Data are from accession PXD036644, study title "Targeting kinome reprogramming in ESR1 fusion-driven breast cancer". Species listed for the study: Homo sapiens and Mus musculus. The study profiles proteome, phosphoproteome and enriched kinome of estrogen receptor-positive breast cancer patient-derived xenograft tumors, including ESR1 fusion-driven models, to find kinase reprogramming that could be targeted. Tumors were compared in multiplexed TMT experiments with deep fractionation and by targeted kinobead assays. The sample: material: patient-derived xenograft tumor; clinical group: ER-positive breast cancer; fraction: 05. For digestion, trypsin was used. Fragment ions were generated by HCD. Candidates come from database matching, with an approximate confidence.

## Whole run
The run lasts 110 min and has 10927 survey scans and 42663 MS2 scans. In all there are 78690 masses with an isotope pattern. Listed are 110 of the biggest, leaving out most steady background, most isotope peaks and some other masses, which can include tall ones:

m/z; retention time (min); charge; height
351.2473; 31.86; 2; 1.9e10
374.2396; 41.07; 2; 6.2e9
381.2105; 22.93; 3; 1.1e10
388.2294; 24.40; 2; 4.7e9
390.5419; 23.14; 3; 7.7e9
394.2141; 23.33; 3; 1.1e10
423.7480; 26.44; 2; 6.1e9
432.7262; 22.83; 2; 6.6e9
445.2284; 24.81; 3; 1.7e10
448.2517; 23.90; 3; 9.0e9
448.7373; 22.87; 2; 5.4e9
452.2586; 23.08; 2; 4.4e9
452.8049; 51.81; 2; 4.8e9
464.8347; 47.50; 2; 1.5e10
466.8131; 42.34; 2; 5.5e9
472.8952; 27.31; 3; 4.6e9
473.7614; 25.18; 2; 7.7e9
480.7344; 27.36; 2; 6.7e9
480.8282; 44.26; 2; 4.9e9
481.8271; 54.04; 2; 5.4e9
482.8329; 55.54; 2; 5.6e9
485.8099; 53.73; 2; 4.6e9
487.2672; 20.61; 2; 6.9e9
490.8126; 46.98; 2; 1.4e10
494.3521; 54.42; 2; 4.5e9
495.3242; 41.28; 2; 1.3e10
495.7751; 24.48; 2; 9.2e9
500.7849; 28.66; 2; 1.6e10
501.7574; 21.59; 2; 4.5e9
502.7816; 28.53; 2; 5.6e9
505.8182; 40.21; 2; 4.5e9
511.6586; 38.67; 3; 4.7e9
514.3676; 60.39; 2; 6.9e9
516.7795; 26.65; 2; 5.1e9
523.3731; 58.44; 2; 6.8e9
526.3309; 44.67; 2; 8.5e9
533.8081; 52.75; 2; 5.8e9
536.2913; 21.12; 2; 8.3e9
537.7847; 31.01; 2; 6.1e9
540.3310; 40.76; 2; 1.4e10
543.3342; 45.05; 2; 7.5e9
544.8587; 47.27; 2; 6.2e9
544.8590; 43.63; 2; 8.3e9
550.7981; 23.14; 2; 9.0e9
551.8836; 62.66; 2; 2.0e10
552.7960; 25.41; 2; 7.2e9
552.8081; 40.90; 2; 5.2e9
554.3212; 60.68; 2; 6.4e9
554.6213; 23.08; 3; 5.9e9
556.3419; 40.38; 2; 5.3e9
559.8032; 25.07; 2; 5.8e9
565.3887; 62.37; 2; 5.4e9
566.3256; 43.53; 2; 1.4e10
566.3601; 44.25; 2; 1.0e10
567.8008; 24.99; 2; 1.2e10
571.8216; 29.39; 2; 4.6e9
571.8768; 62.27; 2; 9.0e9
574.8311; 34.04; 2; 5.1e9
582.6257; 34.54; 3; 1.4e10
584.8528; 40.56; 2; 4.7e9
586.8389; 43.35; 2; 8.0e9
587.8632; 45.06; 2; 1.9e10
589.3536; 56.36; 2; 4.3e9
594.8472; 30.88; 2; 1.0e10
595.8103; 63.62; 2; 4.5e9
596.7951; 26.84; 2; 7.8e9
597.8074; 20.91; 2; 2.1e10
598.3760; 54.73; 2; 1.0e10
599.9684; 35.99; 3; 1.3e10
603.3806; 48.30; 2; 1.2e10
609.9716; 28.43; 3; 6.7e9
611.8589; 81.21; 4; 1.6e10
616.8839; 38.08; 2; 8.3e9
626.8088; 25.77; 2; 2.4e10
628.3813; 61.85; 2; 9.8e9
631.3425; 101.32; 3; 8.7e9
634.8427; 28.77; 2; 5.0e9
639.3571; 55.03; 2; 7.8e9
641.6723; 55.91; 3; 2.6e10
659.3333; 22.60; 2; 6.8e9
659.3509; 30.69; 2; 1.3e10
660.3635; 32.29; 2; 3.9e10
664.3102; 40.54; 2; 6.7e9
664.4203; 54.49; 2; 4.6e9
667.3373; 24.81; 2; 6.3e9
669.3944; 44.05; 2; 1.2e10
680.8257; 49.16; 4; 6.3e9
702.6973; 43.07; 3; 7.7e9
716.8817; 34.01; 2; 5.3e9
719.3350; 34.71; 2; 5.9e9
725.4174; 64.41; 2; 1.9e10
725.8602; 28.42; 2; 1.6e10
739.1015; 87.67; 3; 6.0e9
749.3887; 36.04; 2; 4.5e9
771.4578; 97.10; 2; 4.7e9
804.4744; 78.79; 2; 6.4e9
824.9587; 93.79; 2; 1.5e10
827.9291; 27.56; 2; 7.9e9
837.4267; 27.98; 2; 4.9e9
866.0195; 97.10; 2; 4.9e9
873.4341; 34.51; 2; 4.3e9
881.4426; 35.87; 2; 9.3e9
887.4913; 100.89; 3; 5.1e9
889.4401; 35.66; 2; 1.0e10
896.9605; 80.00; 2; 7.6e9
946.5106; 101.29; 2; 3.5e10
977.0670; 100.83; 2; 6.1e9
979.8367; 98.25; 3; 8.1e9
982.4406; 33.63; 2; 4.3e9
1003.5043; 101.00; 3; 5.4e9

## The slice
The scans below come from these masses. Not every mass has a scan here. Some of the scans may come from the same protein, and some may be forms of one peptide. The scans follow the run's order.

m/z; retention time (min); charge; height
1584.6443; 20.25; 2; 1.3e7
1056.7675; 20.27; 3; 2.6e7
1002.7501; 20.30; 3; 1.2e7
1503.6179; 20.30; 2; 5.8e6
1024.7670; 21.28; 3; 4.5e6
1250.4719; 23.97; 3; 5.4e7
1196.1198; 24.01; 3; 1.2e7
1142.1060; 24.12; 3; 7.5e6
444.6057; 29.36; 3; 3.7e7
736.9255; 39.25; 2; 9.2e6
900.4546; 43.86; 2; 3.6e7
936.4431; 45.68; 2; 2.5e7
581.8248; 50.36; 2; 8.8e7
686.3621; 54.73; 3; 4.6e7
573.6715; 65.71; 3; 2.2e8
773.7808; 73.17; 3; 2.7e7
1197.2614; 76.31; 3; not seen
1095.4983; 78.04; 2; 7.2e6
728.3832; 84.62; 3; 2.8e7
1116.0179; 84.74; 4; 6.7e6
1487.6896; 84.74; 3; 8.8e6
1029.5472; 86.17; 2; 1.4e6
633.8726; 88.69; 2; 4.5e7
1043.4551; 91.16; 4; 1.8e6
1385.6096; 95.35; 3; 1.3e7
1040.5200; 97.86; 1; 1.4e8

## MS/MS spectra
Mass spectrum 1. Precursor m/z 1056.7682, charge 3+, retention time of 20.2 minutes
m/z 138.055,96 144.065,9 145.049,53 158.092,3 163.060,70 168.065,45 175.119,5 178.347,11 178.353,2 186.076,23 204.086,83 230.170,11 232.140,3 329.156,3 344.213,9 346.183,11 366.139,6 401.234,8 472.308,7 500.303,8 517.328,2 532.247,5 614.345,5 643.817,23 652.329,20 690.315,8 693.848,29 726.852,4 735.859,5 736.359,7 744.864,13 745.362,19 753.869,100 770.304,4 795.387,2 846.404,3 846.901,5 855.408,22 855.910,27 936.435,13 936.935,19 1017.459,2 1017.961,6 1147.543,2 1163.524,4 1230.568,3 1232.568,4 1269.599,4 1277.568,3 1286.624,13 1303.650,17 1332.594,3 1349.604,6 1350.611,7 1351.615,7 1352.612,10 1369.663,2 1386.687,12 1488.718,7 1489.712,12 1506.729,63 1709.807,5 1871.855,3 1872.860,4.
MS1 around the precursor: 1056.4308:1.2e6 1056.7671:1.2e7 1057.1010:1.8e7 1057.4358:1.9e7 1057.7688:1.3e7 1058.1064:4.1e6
Best candidate: [TMT6plex]-NGVN[Glycan:HexNAc2Hex9]GTGENGR
How sure: probable, 90%
Peak identities: y1 at 175.119; y2 at 232.140; y3 at 346.183; y5 at 532.247; y7 at 690.315; b1 at 344.213; b2 at 401.234; b3 at 500.303; b4 at 614.345; y1-NH3 at 158.092; y3-NH3 at 329.156; a3 at 472.308; oxonium HexNAc fragment at 138.055; oxonium HexNAc fragment at 144.065; oxonium HexNAc-2H2O at 168.065; oxonium HexNAc-H2O at 186.076; oxonium HexNAc at 204.086; oxonium HexHexNAc at 366.139; Y0 2+ at 652.329; Y1 2+ at 753.869; Y2 2+ at 855.408; Y3 2+ at 936.435; Y4 2+ at 1017.459; Y0 at 1303.650; Y1 at 1506.729; Y2 at 1709.807; Y3 at 1871.855; whole tag at 230.170; Y2 2+ isotope at 855.910; Y3 2+ isotope at 936.935; Y3 isotope at 1872.860

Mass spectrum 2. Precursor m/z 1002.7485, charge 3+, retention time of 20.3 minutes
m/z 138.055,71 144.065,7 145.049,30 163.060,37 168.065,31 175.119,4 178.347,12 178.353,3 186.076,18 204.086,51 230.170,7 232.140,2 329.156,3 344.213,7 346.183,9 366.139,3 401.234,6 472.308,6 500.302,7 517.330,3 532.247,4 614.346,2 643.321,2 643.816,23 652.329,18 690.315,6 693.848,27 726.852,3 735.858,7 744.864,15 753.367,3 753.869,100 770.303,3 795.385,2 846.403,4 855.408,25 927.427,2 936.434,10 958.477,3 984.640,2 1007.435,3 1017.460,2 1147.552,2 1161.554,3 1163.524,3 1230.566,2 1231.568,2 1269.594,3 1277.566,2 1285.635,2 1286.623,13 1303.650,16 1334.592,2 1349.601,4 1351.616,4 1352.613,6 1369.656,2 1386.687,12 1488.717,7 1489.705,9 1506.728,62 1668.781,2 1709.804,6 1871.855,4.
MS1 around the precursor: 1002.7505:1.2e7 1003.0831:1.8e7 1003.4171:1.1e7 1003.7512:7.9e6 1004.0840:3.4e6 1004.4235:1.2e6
Best candidate: [TMT6plex]-NGVN[Glycan:HexNAc2Hex8]GTGENGR
How sure: probable, 90%
Peak identities: y1 at 175.119; y2 at 232.140; y3 at 346.183; y5 at 532.247; y7 at 690.315; b1 at 344.213; b2 at 401.234; b3 at 500.302; b4 at 614.346; b8 at 958.477; y3-NH3 at 329.156; a3 at 472.308; oxonium HexNAc fragment at 138.055; oxonium HexNAc fragment at 144.065; oxonium HexNAc-2H2O at 168.065; oxonium HexNAc-H2O at 186.076; oxonium HexNAc at 204.086; oxonium HexHexNAc at 366.139; Y0 2+ at 652.329; Y1 2+ at 753.869; Y2 2+ at 855.408; Y3 2+ at 936.434; Y4 2+ at 1017.460; Y0 at 1303.650; Y1 at 1506.728; Y2 at 1709.804; Y3 at 1871.855; whole tag at 230.170

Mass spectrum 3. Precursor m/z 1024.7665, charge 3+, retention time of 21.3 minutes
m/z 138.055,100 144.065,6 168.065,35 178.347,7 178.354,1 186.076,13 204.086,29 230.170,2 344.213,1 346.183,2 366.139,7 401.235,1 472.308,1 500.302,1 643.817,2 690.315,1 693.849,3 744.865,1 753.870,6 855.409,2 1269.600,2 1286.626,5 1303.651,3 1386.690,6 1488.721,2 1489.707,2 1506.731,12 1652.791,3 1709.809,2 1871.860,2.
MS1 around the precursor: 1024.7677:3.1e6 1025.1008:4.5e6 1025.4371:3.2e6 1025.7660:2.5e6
Best candidate: [TMT6plex]-NGVN[Glycan:HexNAc4Hex5Fuc1]GTGENGR
How sure: probable, 90%
Peak identities: y3 at 346.183; y7 at 690.315; b1 at 344.213; b2 at 401.235; b3 at 500.302; a3 at 472.308; oxonium HexNAc fragment at 138.055; oxonium HexNAc fragment at 144.065; oxonium HexNAc-2H2O at 168.065; oxonium HexNAc-H2O at 186.076; oxonium HexNAc at 204.086; oxonium HexHexNAc at 366.139; Y1 2+ at 753.870; Y2 2+ at 855.409; Y0 at 1303.651; Y1 at 1506.731; Y1+Fuc at 1652.791; Y2 at 1709.809; Y3 at 1871.860; whole tag at 230.170

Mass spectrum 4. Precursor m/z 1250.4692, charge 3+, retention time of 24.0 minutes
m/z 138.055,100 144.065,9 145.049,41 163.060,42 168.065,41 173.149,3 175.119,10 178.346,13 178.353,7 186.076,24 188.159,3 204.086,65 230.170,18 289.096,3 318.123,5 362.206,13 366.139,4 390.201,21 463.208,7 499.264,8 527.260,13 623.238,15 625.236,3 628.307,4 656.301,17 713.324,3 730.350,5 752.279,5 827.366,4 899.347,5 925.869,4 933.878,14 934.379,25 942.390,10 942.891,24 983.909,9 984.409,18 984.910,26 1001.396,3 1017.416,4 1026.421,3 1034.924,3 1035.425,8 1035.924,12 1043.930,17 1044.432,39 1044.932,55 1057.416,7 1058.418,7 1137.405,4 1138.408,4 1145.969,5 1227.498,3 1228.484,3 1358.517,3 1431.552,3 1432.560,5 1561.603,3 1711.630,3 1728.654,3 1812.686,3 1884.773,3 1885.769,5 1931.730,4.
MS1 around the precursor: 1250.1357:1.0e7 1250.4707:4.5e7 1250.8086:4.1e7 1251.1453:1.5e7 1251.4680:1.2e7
Best candidate: [TMT6plex]-C[Carbamidomethyl]HEGN[Glycan:HexNAc2Hex9]GTFEC[Carbamidomethyl]GAC[Carbamidomethyl]R via the M+1 peak
How sure: probable, 90%
Peak identities: y1 at 175.119; y4 at 463.208; y5 at 623.238; y6 at 752.279; y7 at 899.347; y9 at 1057.416; y11 at 1228.484; b1 at 390.201; b2 at 527.260; b3 at 656.301; b4 at 713.324; b5 at 827.366; y2-NH3 at 318.123; a1 at 362.206; a2 at 499.264; a3 at 628.307; oxonium HexNAc fragment at 138.055; oxonium HexNAc fragment at 144.065; oxonium HexNAc-2H2O at 168.065; oxonium HexNAc-H2O at 186.076; oxonium HexNAc at 204.086; oxonium HexHexNAc at 366.139; Y0 2+ at 942.390; Y1 2+ at 1043.930; int. C[Carbamidomethyl]GA at 289.096; whole tag at 230.170; Y0 2+ isotope at 942.891; Y1 2+ isotope at 1044.432; Y1 2+ 2nd isotope at 1044.932; y9 isotope at 1058.418

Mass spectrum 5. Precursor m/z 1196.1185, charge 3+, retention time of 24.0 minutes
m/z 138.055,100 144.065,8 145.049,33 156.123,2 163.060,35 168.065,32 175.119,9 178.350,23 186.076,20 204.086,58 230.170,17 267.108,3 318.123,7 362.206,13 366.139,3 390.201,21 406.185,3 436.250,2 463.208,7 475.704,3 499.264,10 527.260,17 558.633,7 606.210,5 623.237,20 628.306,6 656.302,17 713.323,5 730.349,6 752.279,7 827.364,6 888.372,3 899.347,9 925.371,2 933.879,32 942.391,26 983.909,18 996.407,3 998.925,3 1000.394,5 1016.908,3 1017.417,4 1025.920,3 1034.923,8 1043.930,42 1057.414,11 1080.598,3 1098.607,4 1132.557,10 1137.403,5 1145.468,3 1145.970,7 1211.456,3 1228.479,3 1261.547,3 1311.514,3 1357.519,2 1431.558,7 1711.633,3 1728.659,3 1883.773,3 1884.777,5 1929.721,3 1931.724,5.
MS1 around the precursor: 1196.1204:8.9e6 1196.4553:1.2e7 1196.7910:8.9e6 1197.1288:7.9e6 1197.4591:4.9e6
Best candidate: [TMT6plex]-C[Carbamidomethyl]HEGN[Glycan:HexNAc2Hex8]GTFEC[Carbamidomethyl]GAC[Carbamidomethyl]R
How sure: probable, 90%
Peak identities: y1 at 175.119; y3 at 406.185; y4 at 463.208; y5 at 623.237; y6 at 752.279; y7 at 899.347; y8 at 1000.394; y9 at 1057.414; y11 at 1228.479; y12 at 1357.519; b1 at 390.201; b2 at 527.260; b3 at 656.302; b4 at 713.323; b5 at 827.364; b9 at 1261.547; y2-NH3 at 318.123; y5-NH3 at 606.210; y11-NH3 at 1211.456; a1 at 362.206; a2 at 499.264; a3 at 628.306; oxonium HexNAc fragment at 138.055; oxonium HexNAc fragment at 144.065; oxonium HexNAc-2H2O at 168.065; oxonium HexNAc-H2O at 186.076; oxonium HexNAc at 204.086; oxonium HexHexNAc at 366.139; Y0 2+ at 942.391; Y1 2+ at 1043.930; Y2 2+ at 1145.468; Y0 at 1883.773; int. HE at 267.108; whole tag at 230.170; Y2 2+ isotope at 1145.970; Y0 isotope at 1884.777

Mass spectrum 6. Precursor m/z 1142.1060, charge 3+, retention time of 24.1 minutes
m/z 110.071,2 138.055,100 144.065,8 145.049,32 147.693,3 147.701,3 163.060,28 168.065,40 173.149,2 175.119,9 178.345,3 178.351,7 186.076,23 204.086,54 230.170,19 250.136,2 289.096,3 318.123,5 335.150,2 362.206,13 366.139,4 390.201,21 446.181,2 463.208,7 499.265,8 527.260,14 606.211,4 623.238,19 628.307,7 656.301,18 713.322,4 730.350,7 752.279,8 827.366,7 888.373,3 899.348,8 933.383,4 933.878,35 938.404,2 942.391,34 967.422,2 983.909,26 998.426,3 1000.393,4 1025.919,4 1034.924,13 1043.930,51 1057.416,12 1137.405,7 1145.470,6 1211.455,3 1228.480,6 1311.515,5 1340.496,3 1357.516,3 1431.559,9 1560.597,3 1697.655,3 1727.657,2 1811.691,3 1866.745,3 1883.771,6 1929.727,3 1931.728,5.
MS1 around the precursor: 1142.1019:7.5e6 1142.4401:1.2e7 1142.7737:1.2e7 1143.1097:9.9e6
Best candidate: [TMT6plex]-C[Carbamidomethyl]HEGN[Glycan:HexNAc2Hex7]GTFEC[Carbamidomethyl]GAC[Carbamidomethyl]R
How sure: probable, 90%
Peak identities: y1 at 175.119; y2 at 335.150; y4 at 463.208; y5 at 623.238; y6 at 752.279; y7 at 899.348; y8 at 1000.393; y9 at 1057.416; y11 at 1228.480; y12 at 1357.516; b1 at 390.201; b2 at 527.260; b3 at 656.301; b4 at 713.322; b5 at 827.366; y2-NH3 at 318.123; y4-NH3 at 446.181; y5-NH3 at 606.211; y11-NH3 at 1211.455; y12-NH3 at 1340.496; b7-H2O at 967.422; a1 at 362.206; a2 at 499.265; a3 at 628.307; oxonium HexNAc fragment at 138.055; oxonium HexNAc fragment at 144.065; oxonium HexNAc-2H2O at 168.065; oxonium HexNAc-H2O at 186.076; oxonium HexNAc at 204.086; oxonium HexHexNAc at 366.139; Y0 2+ at 942.391; Y1 2+ at 1043.930; Y2 2+ at 1145.470; Y0 at 1883.771; int. C[Carbamidomethyl]GA at 289.096; imm H at 110.071; whole tag at 230.170

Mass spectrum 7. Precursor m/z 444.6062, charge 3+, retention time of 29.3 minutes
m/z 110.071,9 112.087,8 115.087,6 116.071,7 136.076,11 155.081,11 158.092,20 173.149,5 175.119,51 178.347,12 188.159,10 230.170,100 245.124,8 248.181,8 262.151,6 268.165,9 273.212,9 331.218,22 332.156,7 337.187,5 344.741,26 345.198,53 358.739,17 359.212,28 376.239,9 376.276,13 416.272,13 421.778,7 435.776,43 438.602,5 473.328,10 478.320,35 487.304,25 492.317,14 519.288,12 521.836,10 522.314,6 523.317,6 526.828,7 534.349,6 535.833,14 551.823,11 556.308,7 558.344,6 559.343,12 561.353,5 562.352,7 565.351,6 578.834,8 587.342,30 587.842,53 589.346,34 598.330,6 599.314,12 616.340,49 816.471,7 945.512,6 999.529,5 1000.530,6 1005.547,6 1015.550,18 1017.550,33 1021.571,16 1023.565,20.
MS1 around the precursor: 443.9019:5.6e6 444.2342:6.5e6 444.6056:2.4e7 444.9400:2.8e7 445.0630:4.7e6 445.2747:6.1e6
Best candidate: [TMT6plex]-EK[TMT6plex]PGLSSR
How sure: confident, 99%
Peak identities: y1 at 175.119; y2 at 262.151; y5 at 519.288; y6 at 616.340; y7 2+ at 487.304; b1 at 359.212; b2 2+ at 358.739; b4 2+ at 435.776; b5 2+ at 492.317; b6 2+ at 535.833; y1-NH3 at 158.092; y2-NH3 at 245.124; y3-NH3 at 332.156; y6-H2O at 598.330; y6-NH3 at 599.314; b6-H2O 2+ at 526.828; a1 at 331.218; precursor-H2O 3+ at 438.602; int. PGL at 268.165; imm R-NH3 at 112.087; whole tag at 230.170

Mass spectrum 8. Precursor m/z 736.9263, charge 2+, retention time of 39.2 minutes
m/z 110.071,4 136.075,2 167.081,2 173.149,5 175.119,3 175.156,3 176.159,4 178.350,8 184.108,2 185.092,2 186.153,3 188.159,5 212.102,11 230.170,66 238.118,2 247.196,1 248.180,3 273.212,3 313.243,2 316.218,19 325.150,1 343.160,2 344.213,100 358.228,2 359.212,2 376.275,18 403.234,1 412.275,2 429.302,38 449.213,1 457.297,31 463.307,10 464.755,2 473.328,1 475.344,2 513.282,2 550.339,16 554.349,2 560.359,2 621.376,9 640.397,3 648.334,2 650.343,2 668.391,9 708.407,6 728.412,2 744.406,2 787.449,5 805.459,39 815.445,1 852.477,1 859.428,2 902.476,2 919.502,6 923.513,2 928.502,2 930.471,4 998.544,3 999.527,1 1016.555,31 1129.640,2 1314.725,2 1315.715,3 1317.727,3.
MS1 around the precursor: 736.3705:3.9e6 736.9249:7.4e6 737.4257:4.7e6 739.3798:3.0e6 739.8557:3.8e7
Best candidate: [TMT6plex]-NIPNPSASSK[TMT6plex]
How sure: confident, 99%
Peak identities: y1 at 376.275; y2 at 463.307; y3 at 550.339; y4 at 621.376; y5 at 708.407; y6 at 805.459; y6 2+ at 403.234; y7 at 919.502; y8 at 1016.555; y9 at 1129.640; b1 at 344.213; b2 at 457.297; b3 at 554.349; b4 at 668.391; b6 at 852.477; b7 at 923.513; y6-H2O at 787.449; y7-NH3 at 902.476; y8-H2O at 998.544; y8-NH3 at 999.527; a1 at 316.218; a2 at 429.302; a4 at 640.397; precursor-NH3 2+ at 728.412; int. PS-H2O at 167.081; int. PN-CO at 184.108; int. PS at 185.092; int. PN at 212.102; int. PSAS at 343.160; whole tag at 230.170

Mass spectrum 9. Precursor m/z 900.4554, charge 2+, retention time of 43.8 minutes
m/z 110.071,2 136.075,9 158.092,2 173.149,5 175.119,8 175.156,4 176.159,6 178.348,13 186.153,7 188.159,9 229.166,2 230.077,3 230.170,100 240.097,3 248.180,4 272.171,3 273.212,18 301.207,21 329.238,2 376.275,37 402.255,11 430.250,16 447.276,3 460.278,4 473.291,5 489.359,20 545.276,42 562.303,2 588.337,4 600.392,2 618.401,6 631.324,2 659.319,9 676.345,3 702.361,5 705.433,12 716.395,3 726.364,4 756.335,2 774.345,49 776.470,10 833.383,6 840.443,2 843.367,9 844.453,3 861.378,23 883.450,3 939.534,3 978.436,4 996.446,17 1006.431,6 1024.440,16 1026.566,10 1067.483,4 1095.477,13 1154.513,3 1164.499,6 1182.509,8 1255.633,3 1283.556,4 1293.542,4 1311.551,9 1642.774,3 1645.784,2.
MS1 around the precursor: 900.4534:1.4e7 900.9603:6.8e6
Best candidate: [TMT6plex]-AEDNDSYASEIK[TMT6plex]
How sure: confident, 99%
Peak identities: y1 at 376.275; y2 at 489.359; y3 at 618.401; y4 at 705.433; y5 at 776.470; y6 at 939.534; y7 at 1026.566; y9 at 1255.633; b1 at 301.207; b2 at 430.250; b3 at 545.276; b4 at 659.319; b5 at 774.345; b6 at 861.378; b7 at 1024.440; b8 at 1095.477; b9 at 1182.509; b10 at 1311.551; y3-H2O at 600.392; b5-H2O at 756.335; b6-H2O at 843.367; b7-H2O at 1006.431; b9-H2O at 1164.499; b10-H2O at 1293.542; a1 at 273.212; a2 at 402.255; a4 at 631.324; a6 at 833.383; a7 at 996.446; a8 at 1067.483; a9 at 1154.513; a10 at 1283.556; int. DN at 230.077; imm Y at 136.075; whole tag at 230.170

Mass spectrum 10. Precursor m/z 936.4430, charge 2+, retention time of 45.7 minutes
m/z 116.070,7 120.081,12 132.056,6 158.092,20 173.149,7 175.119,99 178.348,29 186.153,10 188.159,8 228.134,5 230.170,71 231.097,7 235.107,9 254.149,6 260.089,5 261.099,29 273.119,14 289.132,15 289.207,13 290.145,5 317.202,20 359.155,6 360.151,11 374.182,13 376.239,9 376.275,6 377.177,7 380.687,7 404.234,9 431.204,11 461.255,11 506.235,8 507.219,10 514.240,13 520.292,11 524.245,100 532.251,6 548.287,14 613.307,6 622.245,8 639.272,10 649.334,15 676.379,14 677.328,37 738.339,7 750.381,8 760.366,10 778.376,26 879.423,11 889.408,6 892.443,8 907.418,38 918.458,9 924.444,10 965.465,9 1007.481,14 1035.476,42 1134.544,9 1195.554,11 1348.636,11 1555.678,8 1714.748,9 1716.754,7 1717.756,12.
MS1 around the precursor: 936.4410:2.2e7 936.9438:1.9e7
Best candidate: [TMT6plex]-SSGSETEQVVDFSDR
How sure: confident, 99%
Peak identities: y1 at 175.119; y2 at 290.145; y3 at 377.177; y4 at 524.245; y5 at 639.272; y6 at 738.339; y8 at 965.465; y10 at 1195.554; y14 at 1555.678; b1 at 317.202; b2 at 404.234; b3 at 461.255; b4 at 548.287; b5 at 677.328; b6 at 778.376; b7 at 907.418; b8 at 1035.476; b9 at 1134.544; b11 at 1348.636; y1-NH3 at 158.092; y2-NH3 at 273.119; y3-NH3 at 360.151; y4-H2O at 506.235; y4-NH3 at 507.219; y5-NH3 at 622.245; b6-H2O at 760.366; b7-H2O at 889.408; a1 at 289.207; a2 at 376.239; a4 at 520.292; a5 at 649.334; a6 at 750.381; a7 at 879.423; a8 at 1007.481; int. QV at 228.134; int. ET at 231.097; int. FS at 235.107; int. TEQ at 359.155; imm F at 120.081; whole tag at 230.170

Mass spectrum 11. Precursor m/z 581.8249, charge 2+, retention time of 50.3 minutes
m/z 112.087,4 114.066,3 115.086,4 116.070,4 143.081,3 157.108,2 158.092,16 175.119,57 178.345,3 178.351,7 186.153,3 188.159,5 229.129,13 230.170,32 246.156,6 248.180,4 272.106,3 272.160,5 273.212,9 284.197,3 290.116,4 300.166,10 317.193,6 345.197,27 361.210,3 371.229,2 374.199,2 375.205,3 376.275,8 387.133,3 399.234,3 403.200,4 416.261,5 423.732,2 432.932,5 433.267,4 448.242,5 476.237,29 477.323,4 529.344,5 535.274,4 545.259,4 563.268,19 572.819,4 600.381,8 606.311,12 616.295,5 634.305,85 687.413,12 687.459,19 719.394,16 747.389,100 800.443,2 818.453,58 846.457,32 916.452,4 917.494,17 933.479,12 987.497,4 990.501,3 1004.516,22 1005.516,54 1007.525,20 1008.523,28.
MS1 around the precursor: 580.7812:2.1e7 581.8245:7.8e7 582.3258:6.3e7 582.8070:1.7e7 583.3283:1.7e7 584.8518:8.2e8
Best candidate: [TMT6plex]-DMSALVAAR
How sure: confident, 99%
Peak identities: y1 at 175.119; y2 at 246.156; y3 at 317.193; y4 at 416.261; y5 at 529.344; y6 at 600.381; y7 at 687.413; y8 at 818.453; b1 at 345.197; b2 at 476.237; b3 at 563.268; b4 at 634.305; b5 at 747.389; b6 at 846.457; b7 at 917.494; y1-H2O at 157.108; y1-NH3 at 158.092; y2-NH3 at 229.129; y3-NH3 at 300.166; y4-NH3 at 399.234; y8-H2O at 800.443; b3-H2O at 545.259; b4-H2O at 616.295; a2 at 448.242; a3 at 535.274; a4 at 606.311; a5 at 719.394; precursor-H2O 2+ at 572.819; int. AA-CO at 115.086; int. AA at 143.081; int. MSA-H2O at 272.106; int. SAL at 272.160; int. ALV at 284.197; int. MSA at 290.116; int. SALV at 371.229; int. MSAL at 403.200; imm R-NH3 at 112.087; whole tag at 230.170

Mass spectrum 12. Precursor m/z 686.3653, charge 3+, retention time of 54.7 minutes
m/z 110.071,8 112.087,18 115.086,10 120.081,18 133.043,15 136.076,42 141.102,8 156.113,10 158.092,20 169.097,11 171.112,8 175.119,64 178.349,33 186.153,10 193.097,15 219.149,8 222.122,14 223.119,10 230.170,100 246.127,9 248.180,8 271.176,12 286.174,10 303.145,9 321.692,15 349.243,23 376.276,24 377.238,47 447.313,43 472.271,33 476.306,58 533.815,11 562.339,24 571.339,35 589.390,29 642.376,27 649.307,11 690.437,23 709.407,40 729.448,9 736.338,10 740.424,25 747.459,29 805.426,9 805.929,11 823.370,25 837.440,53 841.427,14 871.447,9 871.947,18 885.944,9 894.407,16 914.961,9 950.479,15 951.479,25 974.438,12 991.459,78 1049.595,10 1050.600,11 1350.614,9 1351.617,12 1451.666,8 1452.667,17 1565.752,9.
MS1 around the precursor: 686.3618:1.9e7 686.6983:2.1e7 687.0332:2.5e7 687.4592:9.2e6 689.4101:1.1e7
Best candidate: [TMT6plex]-FVLTGYRPASSGSGC[Carbamidomethyl]LR
How sure: confident, 99%
Peak identities: y1 at 175.119; y6 at 649.307; y7 at 736.338; y8 at 823.370; y9 at 894.407; y10 at 991.459; b1 at 377.238; b2 at 476.306; b3 at 589.390; b4 at 690.437; b5 at 747.459; b7 2+ at 533.815; b14 2+ at 805.426; y1-NH3 at 158.092; y2-NH3 at 271.176; y10-NH3 at 974.438; y13-NH3 at 1350.614; y14-NH3 at 1451.666; b5-H2O at 729.448; b7-NH3 at 1049.595; a1 at 349.243; int. PA-CO at 141.102; int. PA at 169.097; imm R-NH3 at 112.087; imm F at 120.081; imm C(cam) at 133.043; imm Y at 136.076; whole tag at 230.170; b14 2+ isotope at 805.929; b7-NH3 isotope at 1050.600; y13-NH3 isotope at 1351.617

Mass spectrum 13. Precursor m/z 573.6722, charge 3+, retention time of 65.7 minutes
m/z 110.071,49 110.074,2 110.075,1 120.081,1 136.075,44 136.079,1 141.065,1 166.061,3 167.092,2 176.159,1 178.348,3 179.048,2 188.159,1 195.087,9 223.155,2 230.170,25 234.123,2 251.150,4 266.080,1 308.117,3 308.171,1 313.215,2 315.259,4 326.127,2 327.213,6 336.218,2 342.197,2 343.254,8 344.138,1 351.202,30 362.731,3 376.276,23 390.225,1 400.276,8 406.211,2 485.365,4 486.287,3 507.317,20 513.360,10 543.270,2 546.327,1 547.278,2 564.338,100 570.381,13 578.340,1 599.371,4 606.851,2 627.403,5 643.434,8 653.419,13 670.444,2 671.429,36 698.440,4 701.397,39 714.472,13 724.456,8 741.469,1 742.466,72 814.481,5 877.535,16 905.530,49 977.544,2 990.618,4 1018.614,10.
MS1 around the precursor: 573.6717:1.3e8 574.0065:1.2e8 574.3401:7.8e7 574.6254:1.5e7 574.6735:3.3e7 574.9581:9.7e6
Best candidate: [TMT6plex]-LGLGTAYIHGMK[TMT6plex]
How sure: confident, 99%
Peak identities: y1 at 376.276; y2 at 507.317; y3 at 564.338; y4 at 701.397; y4 2+ at 351.202; y5 at 814.481; y6 at 977.544; b1 at 343.254; b2 at 400.276; b3 at 513.360; b4 at 570.381; b5 at 671.429; b6 at 742.466; b7 at 905.530; b8 at 1018.614; b9 2+ at 578.340; b10 2+ at 606.851; y3-H2O at 546.327; b5-H2O at 653.419; b6-H2O at 724.456; a1 at 315.259; a3 at 485.365; a5 at 643.434; a6 at 714.472; a7 at 877.535; a8 at 990.618; int. HG-CO at 167.092; int. HG at 195.087; int. IH-CO at 223.155; int. IH at 251.150; int. IHG at 308.171; int. HGM at 326.127; imm H at 110.071; imm Y at 136.075; whole tag at 230.170

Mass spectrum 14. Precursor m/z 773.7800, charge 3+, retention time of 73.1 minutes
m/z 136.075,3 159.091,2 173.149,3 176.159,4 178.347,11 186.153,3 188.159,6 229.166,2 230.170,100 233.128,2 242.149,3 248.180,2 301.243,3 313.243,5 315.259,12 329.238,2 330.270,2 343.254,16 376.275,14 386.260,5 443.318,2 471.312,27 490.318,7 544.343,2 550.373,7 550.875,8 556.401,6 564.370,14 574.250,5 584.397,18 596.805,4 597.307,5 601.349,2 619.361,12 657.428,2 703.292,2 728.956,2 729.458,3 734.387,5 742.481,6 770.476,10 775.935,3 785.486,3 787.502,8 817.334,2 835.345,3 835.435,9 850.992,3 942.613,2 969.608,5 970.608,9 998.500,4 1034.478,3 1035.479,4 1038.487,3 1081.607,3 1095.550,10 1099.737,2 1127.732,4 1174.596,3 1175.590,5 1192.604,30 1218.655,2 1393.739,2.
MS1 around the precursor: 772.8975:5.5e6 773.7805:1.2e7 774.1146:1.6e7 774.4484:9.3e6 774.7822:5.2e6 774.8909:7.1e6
Best candidate: [TMT6plex]-IQLWK[TMT6plex]PPYTDENK[TMT6plex]
How sure: confident, 99%
Peak identities: y1 at 376.275; y2 at 490.318; y3 at 619.361; y4 at 734.387; y5 at 835.435; y6 at 998.500; y7 at 1095.550; y8 at 1192.604; y8 2+ at 596.805; b1 at 343.254; b2 at 471.312; b3 at 584.397; b4 at 770.476; b5 at 1127.732; b5 2+ at 564.370; b10 2+ at 850.992; y3-H2O at 601.349; y8-H2O at 1174.596; a1 at 315.259; a2 at 443.318; a3 at 556.401; a4 at 742.481; a5 at 1099.737; int. QL at 242.149; int. WK[TMT6plex] at 544.343; int. PPYTD at 574.250; int. LWK[TMT6plex] at 657.428; int. PPYTDE at 703.292; int. QLWK[TMT6plex] at 785.486; imm Y at 136.075; imm W at 159.091; whole tag at 230.170; y8 2+ isotope at 597.307; y8-H2O isotope at 1175.590

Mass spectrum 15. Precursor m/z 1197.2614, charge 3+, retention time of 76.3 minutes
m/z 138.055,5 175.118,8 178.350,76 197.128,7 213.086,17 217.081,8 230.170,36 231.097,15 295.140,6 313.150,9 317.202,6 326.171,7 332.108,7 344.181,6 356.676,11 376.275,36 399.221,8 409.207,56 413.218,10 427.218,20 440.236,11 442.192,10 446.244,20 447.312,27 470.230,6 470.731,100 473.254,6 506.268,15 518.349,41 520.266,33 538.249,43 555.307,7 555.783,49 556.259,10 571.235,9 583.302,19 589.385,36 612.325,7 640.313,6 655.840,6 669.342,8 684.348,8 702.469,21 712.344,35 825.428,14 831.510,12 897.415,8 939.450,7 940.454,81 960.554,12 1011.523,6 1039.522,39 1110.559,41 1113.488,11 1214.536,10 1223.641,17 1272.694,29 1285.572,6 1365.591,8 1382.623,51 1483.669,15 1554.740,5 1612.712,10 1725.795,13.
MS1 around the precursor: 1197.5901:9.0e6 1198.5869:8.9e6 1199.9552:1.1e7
Best candidate: [TMT6plex]-SEHELDVALSEDSC[Carbamidomethyl]SVLSEPSQEELAAAK[TMT6plex] via the M+1 peak
How sure: confident, 99%
Peak identities: y1 at 376.275; y2 at 447.312; y3 at 518.349; y4 at 589.385; y5 at 702.469; y6 at 831.510; y7 at 960.554; y10 at 1272.694; b1 at 317.202; b2 at 446.244; b3 at 583.302; b4 at 712.344; b4 2+ at 356.676; b5 at 825.428; b5 2+ at 413.218; b6 at 940.454; b6 2+ at 470.731; b7 at 1039.522; b7 2+ at 520.266; b8 at 1110.559; b8 2+ at 555.783; b9 at 1223.641; b9 2+ at 612.325; b10 2+ at 655.840; b12 at 1554.740; a3 at 555.307; a4 at 684.348; a7 at 1011.523; int. SE at 217.081; int. PSQ-H2O at 295.140; int. PSQ at 313.150; int. SED at 332.108; int. LDVA at 399.221; int. LSEP at 427.218; int. EPSQ at 442.192; int. PSQEE at 571.235; whole tag at 230.170

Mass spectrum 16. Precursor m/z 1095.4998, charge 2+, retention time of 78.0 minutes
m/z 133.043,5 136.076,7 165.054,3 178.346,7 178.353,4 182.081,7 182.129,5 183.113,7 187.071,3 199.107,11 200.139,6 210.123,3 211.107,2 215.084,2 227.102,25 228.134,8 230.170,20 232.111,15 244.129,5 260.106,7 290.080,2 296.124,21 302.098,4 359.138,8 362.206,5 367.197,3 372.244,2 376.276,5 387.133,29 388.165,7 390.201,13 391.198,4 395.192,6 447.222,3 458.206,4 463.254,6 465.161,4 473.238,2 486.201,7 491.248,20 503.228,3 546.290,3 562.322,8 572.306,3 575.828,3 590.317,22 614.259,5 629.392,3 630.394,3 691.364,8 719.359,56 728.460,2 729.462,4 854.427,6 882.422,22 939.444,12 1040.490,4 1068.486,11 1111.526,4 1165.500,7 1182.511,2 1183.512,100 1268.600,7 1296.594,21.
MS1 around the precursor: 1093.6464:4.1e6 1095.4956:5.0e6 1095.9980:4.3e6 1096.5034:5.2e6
Best candidate: [TMT6plex]-C[Carbamidomethyl]TVEYGEDLPEC[Carbamidomethyl]VQVY
How sure: confident, 99%
Peak identities: y1 at 182.081; b1 at 390.201; b2 at 491.248; b3 at 590.317; b4 at 719.359; b5 at 882.422; b6 at 939.444; b7 at 1068.486; b8 at 1183.512; b9 at 1296.594; y3-H2O at 391.198; b2-H2O at 473.238; b3-H2O at 572.306; b8-H2O at 1165.500; a1 at 362.206; a2 at 463.254; a3 at 562.322; a4 at 691.364; a5 at 854.427; a7 at 1040.490; a9 at 1268.600; int. GE at 187.071; int. PE-CO at 199.107; int. VQ-CO at 200.139; int. PE at 227.102; int. VQ at 228.134; int. C[Carbamidomethyl]V-CO at 232.111; int. C[Carbamidomethyl]V at 260.106; int. EC[Carbamidomethyl] at 290.080; int. GED at 302.098; int. PEC[Carbamidomethyl] at 387.133; int. C[Carbamidomethyl]VQ at 388.165; int. YGED at 465.161; int. PEC[Carbamidomethyl]V at 486.201; int. PEC[Carbamidomethyl]VQ at 614.259; imm C(cam) at 133.043; imm Y at 136.076; whole tag at 230.170

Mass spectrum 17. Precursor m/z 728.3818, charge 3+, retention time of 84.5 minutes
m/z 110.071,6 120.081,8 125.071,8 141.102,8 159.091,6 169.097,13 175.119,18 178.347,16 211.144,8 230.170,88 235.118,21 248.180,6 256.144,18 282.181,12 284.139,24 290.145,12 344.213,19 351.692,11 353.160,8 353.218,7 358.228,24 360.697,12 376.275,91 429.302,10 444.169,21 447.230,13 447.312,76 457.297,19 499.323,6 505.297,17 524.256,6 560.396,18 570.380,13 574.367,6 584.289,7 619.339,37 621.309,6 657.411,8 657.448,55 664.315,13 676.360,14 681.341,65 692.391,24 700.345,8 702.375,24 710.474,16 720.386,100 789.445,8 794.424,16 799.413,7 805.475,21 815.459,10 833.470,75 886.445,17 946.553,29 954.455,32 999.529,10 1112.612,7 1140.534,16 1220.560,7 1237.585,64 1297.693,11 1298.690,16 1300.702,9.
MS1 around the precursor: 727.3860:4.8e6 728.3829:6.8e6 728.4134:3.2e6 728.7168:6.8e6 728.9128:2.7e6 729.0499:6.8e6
Best candidate: [TMT6plex]-QFNTLIPWC[Carbamidomethyl]LPHTGNR
How sure: confident, 99%
Peak identities: y1 at 175.119; y4 at 447.230; y5 at 584.289; y6 at 681.341; y7 at 794.424; y8 at 954.455; y9 at 1140.534; y10 at 1237.585; b1 at 358.228; b2 at 505.297; b3 at 619.339; b4 at 720.386; b5 at 833.470; b6 at 946.553; y6-NH3 at 664.315; y10-NH3 at 1220.560; b4-H2O at 702.375; b5-H2O at 815.459; a4 at 692.391; a5 at 805.475; int. IP at 211.144; int. PH at 235.118; int. PW-CO at 256.144; int. PW at 284.139; int. PWC[Carbamidomethyl] at 444.169; imm H at 110.071; imm F at 120.081; imm W at 159.091; whole tag at 230.170

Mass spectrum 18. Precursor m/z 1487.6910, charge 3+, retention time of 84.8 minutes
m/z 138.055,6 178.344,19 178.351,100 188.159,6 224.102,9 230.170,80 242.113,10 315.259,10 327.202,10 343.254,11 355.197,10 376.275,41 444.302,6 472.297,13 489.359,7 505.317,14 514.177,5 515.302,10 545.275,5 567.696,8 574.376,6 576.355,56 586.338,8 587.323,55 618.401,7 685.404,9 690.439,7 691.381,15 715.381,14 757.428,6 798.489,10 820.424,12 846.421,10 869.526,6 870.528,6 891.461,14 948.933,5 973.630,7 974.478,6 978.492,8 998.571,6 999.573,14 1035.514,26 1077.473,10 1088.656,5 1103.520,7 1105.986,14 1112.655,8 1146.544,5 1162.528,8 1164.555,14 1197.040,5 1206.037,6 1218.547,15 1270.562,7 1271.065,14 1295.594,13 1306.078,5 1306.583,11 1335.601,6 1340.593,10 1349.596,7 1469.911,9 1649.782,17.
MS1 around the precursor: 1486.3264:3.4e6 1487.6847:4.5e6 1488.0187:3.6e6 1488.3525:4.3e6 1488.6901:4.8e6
Best candidate: [TMT6plex]-LEDQMQEDREEGSFTEGLSEASLPSGLMEGSAEDAEK[TMT6plex] via the M+1 peak
How sure: confident, 99%
Peak identities: y1 at 376.275; y2 at 505.317; y3 at 576.355; y4 at 691.381; y5 at 820.424; y6 at 891.461; y7 at 978.492; y8 at 1035.514; y9 at 1164.555; y10 at 1295.594; y14 at 1649.782; b1 at 343.254; b2 at 472.297; b3 at 587.323; b4 at 715.381; b5 at 846.421; b6 at 974.478; b7 at 1103.520; b8 at 1218.547; b16 2+ at 1077.473; b17 2+ at 1105.986; b18 2+ at 1162.528; b19 2+ at 1206.037; b20 2+ at 1270.562; b21 2+ at 1306.078; b22 2+ at 1349.596; y9-H2O at 1146.544; b19-H2O 2+ at 1197.040; b22-H2O 2+ at 1340.593; a1 at 315.259; a2 at 444.302; int. PSG-H2O at 224.102; int. PSG at 242.113; int. LPSG at 355.197; whole tag at 230.170; b20 2+ isotope at 1271.065; b21 2+ isotope at 1306.583

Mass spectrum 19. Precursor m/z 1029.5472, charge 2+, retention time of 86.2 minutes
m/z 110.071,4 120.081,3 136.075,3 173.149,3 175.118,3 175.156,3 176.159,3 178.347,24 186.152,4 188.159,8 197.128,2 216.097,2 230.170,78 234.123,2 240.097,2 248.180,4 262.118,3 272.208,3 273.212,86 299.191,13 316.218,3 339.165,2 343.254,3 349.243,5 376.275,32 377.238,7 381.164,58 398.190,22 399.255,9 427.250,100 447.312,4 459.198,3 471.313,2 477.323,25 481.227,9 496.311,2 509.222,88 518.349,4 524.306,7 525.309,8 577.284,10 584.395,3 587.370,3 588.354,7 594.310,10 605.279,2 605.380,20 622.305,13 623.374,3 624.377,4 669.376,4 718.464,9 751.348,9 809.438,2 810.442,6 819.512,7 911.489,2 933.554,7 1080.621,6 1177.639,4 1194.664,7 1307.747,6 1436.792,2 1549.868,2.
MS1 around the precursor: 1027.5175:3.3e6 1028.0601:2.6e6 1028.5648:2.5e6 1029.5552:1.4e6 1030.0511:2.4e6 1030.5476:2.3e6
Best candidate: [TMT6plex]-C[Trioxidation]QLEINFNTLQTK[TMT6plex]
How sure: probable, 90%
Peak identities: y1 at 376.275; y2 at 477.323; y3 at 605.380; y4 at 718.464; y5 at 819.512; y6 at 933.554; y7 at 1080.621; y8 at 1194.664; y9 at 1307.747; y10 at 1436.792; y11 at 1549.868; b1 at 381.164; b2 at 509.222; b3 at 622.305; b4 at 751.348; y3-H2O at 587.370; y3-NH3 at 588.354; y8-NH3 at 1177.639; b3-NH3 at 605.279; a2 at 481.227; a3 at 594.310; int. NT at 216.097; int. NF-CO at 234.123; int. NF at 262.118; imm F at 120.081; whole tag at 230.170

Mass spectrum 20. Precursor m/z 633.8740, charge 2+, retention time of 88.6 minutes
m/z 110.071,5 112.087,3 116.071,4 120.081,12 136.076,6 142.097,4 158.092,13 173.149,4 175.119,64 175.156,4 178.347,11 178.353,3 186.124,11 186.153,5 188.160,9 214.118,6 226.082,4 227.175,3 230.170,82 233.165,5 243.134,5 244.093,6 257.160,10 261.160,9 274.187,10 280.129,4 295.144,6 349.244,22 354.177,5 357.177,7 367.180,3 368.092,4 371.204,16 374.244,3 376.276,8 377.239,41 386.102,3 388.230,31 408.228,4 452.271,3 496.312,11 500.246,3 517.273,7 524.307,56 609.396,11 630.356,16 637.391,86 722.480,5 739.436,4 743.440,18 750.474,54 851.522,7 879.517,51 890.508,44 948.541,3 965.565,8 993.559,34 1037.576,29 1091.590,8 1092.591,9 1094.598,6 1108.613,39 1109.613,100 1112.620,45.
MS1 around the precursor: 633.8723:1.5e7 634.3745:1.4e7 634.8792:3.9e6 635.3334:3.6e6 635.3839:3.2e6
Best candidate: [TMT6plex]-FFLLENVR
How sure: confident, 99%
Peak identities: y1 at 175.119; y2 at 274.187; y3 at 388.230; y4 at 517.273; y5 at 630.356; y6 at 743.440; y7 at 890.508; b1 at 377.239; b2 at 524.307; b3 at 637.391; b4 at 750.474; b5 at 879.517; b6 at 993.559; y1-NH3 at 158.092; y2-NH3 at 257.160; y3-NH3 at 371.204; y4-NH3 at 500.246; a1 at 349.244; a2 at 496.312; a3 at 609.396; a4 at 722.480; a5 at 851.522; a6 at 965.565; int. NV-CO at 186.124; int. NV at 214.118; int. EN-H2O at 226.082; int. LL at 227.175; int. FL-CO at 233.165; int. LE at 243.134; int. EN at 244.093; int. FL at 261.160; int. LEN at 357.177; int. FLL at 374.244; imm R-NH3 at 112.087; imm F at 120.081; whole tag at 230.170

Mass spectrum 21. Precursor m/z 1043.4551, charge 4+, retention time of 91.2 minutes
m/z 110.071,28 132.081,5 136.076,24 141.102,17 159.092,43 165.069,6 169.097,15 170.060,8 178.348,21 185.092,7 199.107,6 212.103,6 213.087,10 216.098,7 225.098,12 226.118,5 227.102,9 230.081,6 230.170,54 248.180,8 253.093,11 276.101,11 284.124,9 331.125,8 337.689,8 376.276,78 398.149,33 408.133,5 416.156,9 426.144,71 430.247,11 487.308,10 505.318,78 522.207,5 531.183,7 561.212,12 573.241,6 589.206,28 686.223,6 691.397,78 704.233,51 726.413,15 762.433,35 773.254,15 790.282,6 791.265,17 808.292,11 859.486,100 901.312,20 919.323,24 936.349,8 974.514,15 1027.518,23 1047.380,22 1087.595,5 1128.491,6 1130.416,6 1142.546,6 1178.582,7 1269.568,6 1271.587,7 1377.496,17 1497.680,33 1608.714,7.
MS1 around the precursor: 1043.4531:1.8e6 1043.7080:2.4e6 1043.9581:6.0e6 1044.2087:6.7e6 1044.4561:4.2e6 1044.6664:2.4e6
Best candidate: [Acetyl]-MDHYDSQQTNDYM[Oxidation]QPEEDWDRDLLLDPAWEK[TMT6plex]
How sure: confident, 99%
Peak identities: y1 at 376.276; y2 at 505.318; y3 at 691.397; y4 at 762.433; y5 at 859.486; y5 2+ at 430.247; y6 at 974.514; y7 at 1087.595; y17 2+ at 1178.582; b3 at 426.144; b4 at 589.206; b5 at 704.233; b6 at 791.265; b7 at 919.323; b8 at 1047.380; b11 at 1377.496; y2-H2O at 487.308; y3-NH3 2+ at 337.689; b3-H2O at 408.133; b5-H2O at 686.223; b6-H2O at 773.254; b7-H2O at 901.312; b9-H2O at 1130.416; a3 at 398.149; a4 at 561.212; int. PA-CO at 141.102; int. PA at 169.097; int. DP-CO at 185.092; int. PE-CO at 199.107; int. DP at 213.087; int. SQ at 216.098; int. DH-CO at 225.098; int. QP at 226.118; int. PE at 227.102; int. DH at 253.093; int. M[Oxidation]Q at 276.101; int. DPA at 284.124; int. DSQ at 331.125; int. DHY at 416.156; int. DHYD at 531.183; int. DWDR at 573.241; imm H at 110.071; imm Y at 136.076; imm W at 159.092; whole tag at 230.170

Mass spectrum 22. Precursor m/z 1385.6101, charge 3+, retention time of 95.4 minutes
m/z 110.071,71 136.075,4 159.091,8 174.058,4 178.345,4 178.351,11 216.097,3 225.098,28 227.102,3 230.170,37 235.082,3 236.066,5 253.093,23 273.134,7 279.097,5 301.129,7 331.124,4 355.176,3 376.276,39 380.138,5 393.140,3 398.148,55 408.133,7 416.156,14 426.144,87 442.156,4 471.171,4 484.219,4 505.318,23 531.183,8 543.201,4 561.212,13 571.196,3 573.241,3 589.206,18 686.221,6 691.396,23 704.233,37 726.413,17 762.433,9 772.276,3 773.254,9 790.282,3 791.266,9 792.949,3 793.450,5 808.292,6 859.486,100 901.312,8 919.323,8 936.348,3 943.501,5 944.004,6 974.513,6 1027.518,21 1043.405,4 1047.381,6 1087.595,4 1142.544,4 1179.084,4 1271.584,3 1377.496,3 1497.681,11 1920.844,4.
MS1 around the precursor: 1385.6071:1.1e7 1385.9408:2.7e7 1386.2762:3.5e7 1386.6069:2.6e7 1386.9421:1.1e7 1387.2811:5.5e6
Compared with scan 21, the neutral mass is about 15.98 Da lighter. The peaks in common include that scan's b11, y1, y2, y3, y4, y5, y6 and y7.
Best candidate: [Acetyl]-MDHYDSQQTNDYMQPEEDWDRDLLLDPAWEK[TMT6plex]
How sure: confident, 99%
Peak identities: y1 at 376.276; y2 at 505.318; y3 at 691.396; y4 at 762.433; y5 at 859.486; y6 at 974.513; y7 at 1087.595; y11 2+ at 792.949; y13 2+ at 943.501; b1 at 174.058; b3 at 426.144; b4 at 589.206; b5 at 704.233; b6 at 791.266; b7 at 919.323; b8 at 1047.381; b11 at 1377.496; b3-H2O at 408.133; b4-H2O at 571.196; b5-H2O at 686.221; b6-H2O at 773.254; b7-H2O at 901.312; a3 at 398.148; a4 at 561.212; int. SQ at 216.097; int. DH-CO at 225.098; int. PE at 227.102; int. DH at 253.093; int. HY-CO at 273.134; int. YD at 279.097; int. HY at 301.129; int. DSQ at 331.124; int. PAW at 355.176; int. NDY at 393.140; int. DHY at 416.156; int. PEED at 471.171; int. PAWE at 484.219; int. DHYD at 531.183; int. DWDR at 573.241; int. PEEDWD at 772.276; imm H at 110.071; imm Y at 136.075; imm W at 159.091; whole tag at 230.170; y11 2+ isotope at 793.450; y13 2+ isotope at 944.004

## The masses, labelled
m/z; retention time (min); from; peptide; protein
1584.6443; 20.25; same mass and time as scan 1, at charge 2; [TMT6plex]-NGVN[Glycan:HexNAc2Hex9]GTGENGR; ITGB1
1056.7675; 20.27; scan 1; [TMT6plex]-NGVN[Glycan:HexNAc2Hex9]GTGENGR; ITGB1
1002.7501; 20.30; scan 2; [TMT6plex]-NGVN[Glycan:HexNAc2Hex8]GTGENGR; ITGB1
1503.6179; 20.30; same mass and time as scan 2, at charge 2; [TMT6plex]-NGVN[Glycan:HexNAc2Hex8]GTGENGR; ITGB1
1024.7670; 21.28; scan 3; [TMT6plex]-NGVN[Glycan:HexNAc4Hex5Fuc1]GTGENGR; ITGB1
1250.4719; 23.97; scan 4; [TMT6plex]-C[Carbamidomethyl]HEGN[Glycan:HexNAc2Hex9]GTFEC[Carbamidomethyl]GAC[Carbamidomethyl]R via the M+1 peak; ITGB1
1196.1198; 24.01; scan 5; [TMT6plex]-C[Carbamidomethyl]HEGN[Glycan:HexNAc2Hex8]GTFEC[Carbamidomethyl]GAC[Carbamidomethyl]R; ITGB1
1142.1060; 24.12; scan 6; [TMT6plex]-C[Carbamidomethyl]HEGN[Glycan:HexNAc2Hex7]GTFEC[Carbamidomethyl]GAC[Carbamidomethyl]R; ITGB1
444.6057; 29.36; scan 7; [TMT6plex]-EK[TMT6plex]PGLSSR; MTCL2 (or a close relative)
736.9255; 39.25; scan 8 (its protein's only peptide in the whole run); [TMT6plex]-NIPNPSASSK[TMT6plex]; ASXL2 (rests on one peptide)
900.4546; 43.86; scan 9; [TMT6plex]-AEDNDSYASEIK[TMT6plex]; MTCL2
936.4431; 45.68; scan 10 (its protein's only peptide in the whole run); [TMT6plex]-SSGSETEQVVDFSDR; KAT7 (rests on one peptide)
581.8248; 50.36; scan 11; [TMT6plex]-DMSALVAAR; DNMT1
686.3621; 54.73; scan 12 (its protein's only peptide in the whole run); [TMT6plex]-FVLTGYRPASSGSGC[Carbamidomethyl]LR; PAQR4 (rests on one peptide)
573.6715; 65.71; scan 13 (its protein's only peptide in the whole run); [TMT6plex]-LGLGTAYIHGMK[TMT6plex]; DPM1 (rests on one peptide)
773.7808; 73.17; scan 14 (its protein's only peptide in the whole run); [TMT6plex]-IQLWK[TMT6plex]PPYTDENK[TMT6plex]; NUB1 (rests on one peptide)
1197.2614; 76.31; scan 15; [TMT6plex]-SEHELDVALSEDSC[Carbamidomethyl]SVLSEPSQEELAAAK[TMT6plex] via the M+1 peak; MTCL2
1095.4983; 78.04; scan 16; [TMT6plex]-C[Carbamidomethyl]TVEYGEDLPEC[Carbamidomethyl]VQVY; DNMT1
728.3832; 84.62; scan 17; [TMT6plex]-QFNTLIPWC[Carbamidomethyl]LPHTGNR; DNMT1
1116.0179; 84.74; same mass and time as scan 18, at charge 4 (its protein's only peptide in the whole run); [TMT6plex]-LEDQMQEDREEGSFTEGLSEASLPSGLMEGSAEDAEK[TMT6plex] via the M+1 peak; Cavin2 (rests on one peptide)
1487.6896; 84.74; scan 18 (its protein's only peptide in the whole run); [TMT6plex]-LEDQMQEDREEGSFTEGLSEASLPSGLMEGSAEDAEK[TMT6plex] via the M+1 peak; Cavin2 (rests on one peptide)
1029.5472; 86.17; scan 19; [TMT6plex]-C[Trioxidation]QLEINFNTLQTK[TMT6plex]; ACTN1 (or a close relative)
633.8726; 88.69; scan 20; [TMT6plex]-FFLLENVR; DNMT1
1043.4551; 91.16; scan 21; [Acetyl]-MDHYDSQQTNDYM[Oxidation]QPEEDWDRDLLLDPAWEK[TMT6plex]; ACTN1
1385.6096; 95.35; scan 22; [Acetyl]-MDHYDSQQTNDYMQPEEDWDRDLLLDPAWEK[TMT6plex]; ACTN1
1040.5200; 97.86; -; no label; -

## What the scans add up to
- Scans 1, 2, 3, 4, 5 and 6: 2 peptides of Integrin beta-1 (ITGB1, P05556). These scans cover residues 403-413 and 477-490 of its 798 residues.
- Scans 7, 9 and 15: 3 peptides of Microtubule cross-linking factor 2 (MTCL2, O94964). These scans cover residues 549-577, 810-821 and 1213-1220 of its 1661 residues. 1 of the peptides could also come from a close relative.
- Scans 11, 16, 17 and 20: 4 peptides of DNA (cytosine-5)-methyltransferase 1 (DNMT1, P26358). These scans cover residues 1060-1075, 1262-1269, 1416-1424 and 1491-1506 of its 1616 residues.
- Scans 19, 21 and 22: 2 peptides of Alpha-actinin-1 (ACTN1, P12814). These scans cover residues 1-31 and 332-344 of its 892 residues. 1 of the peptides could also come from a close relative.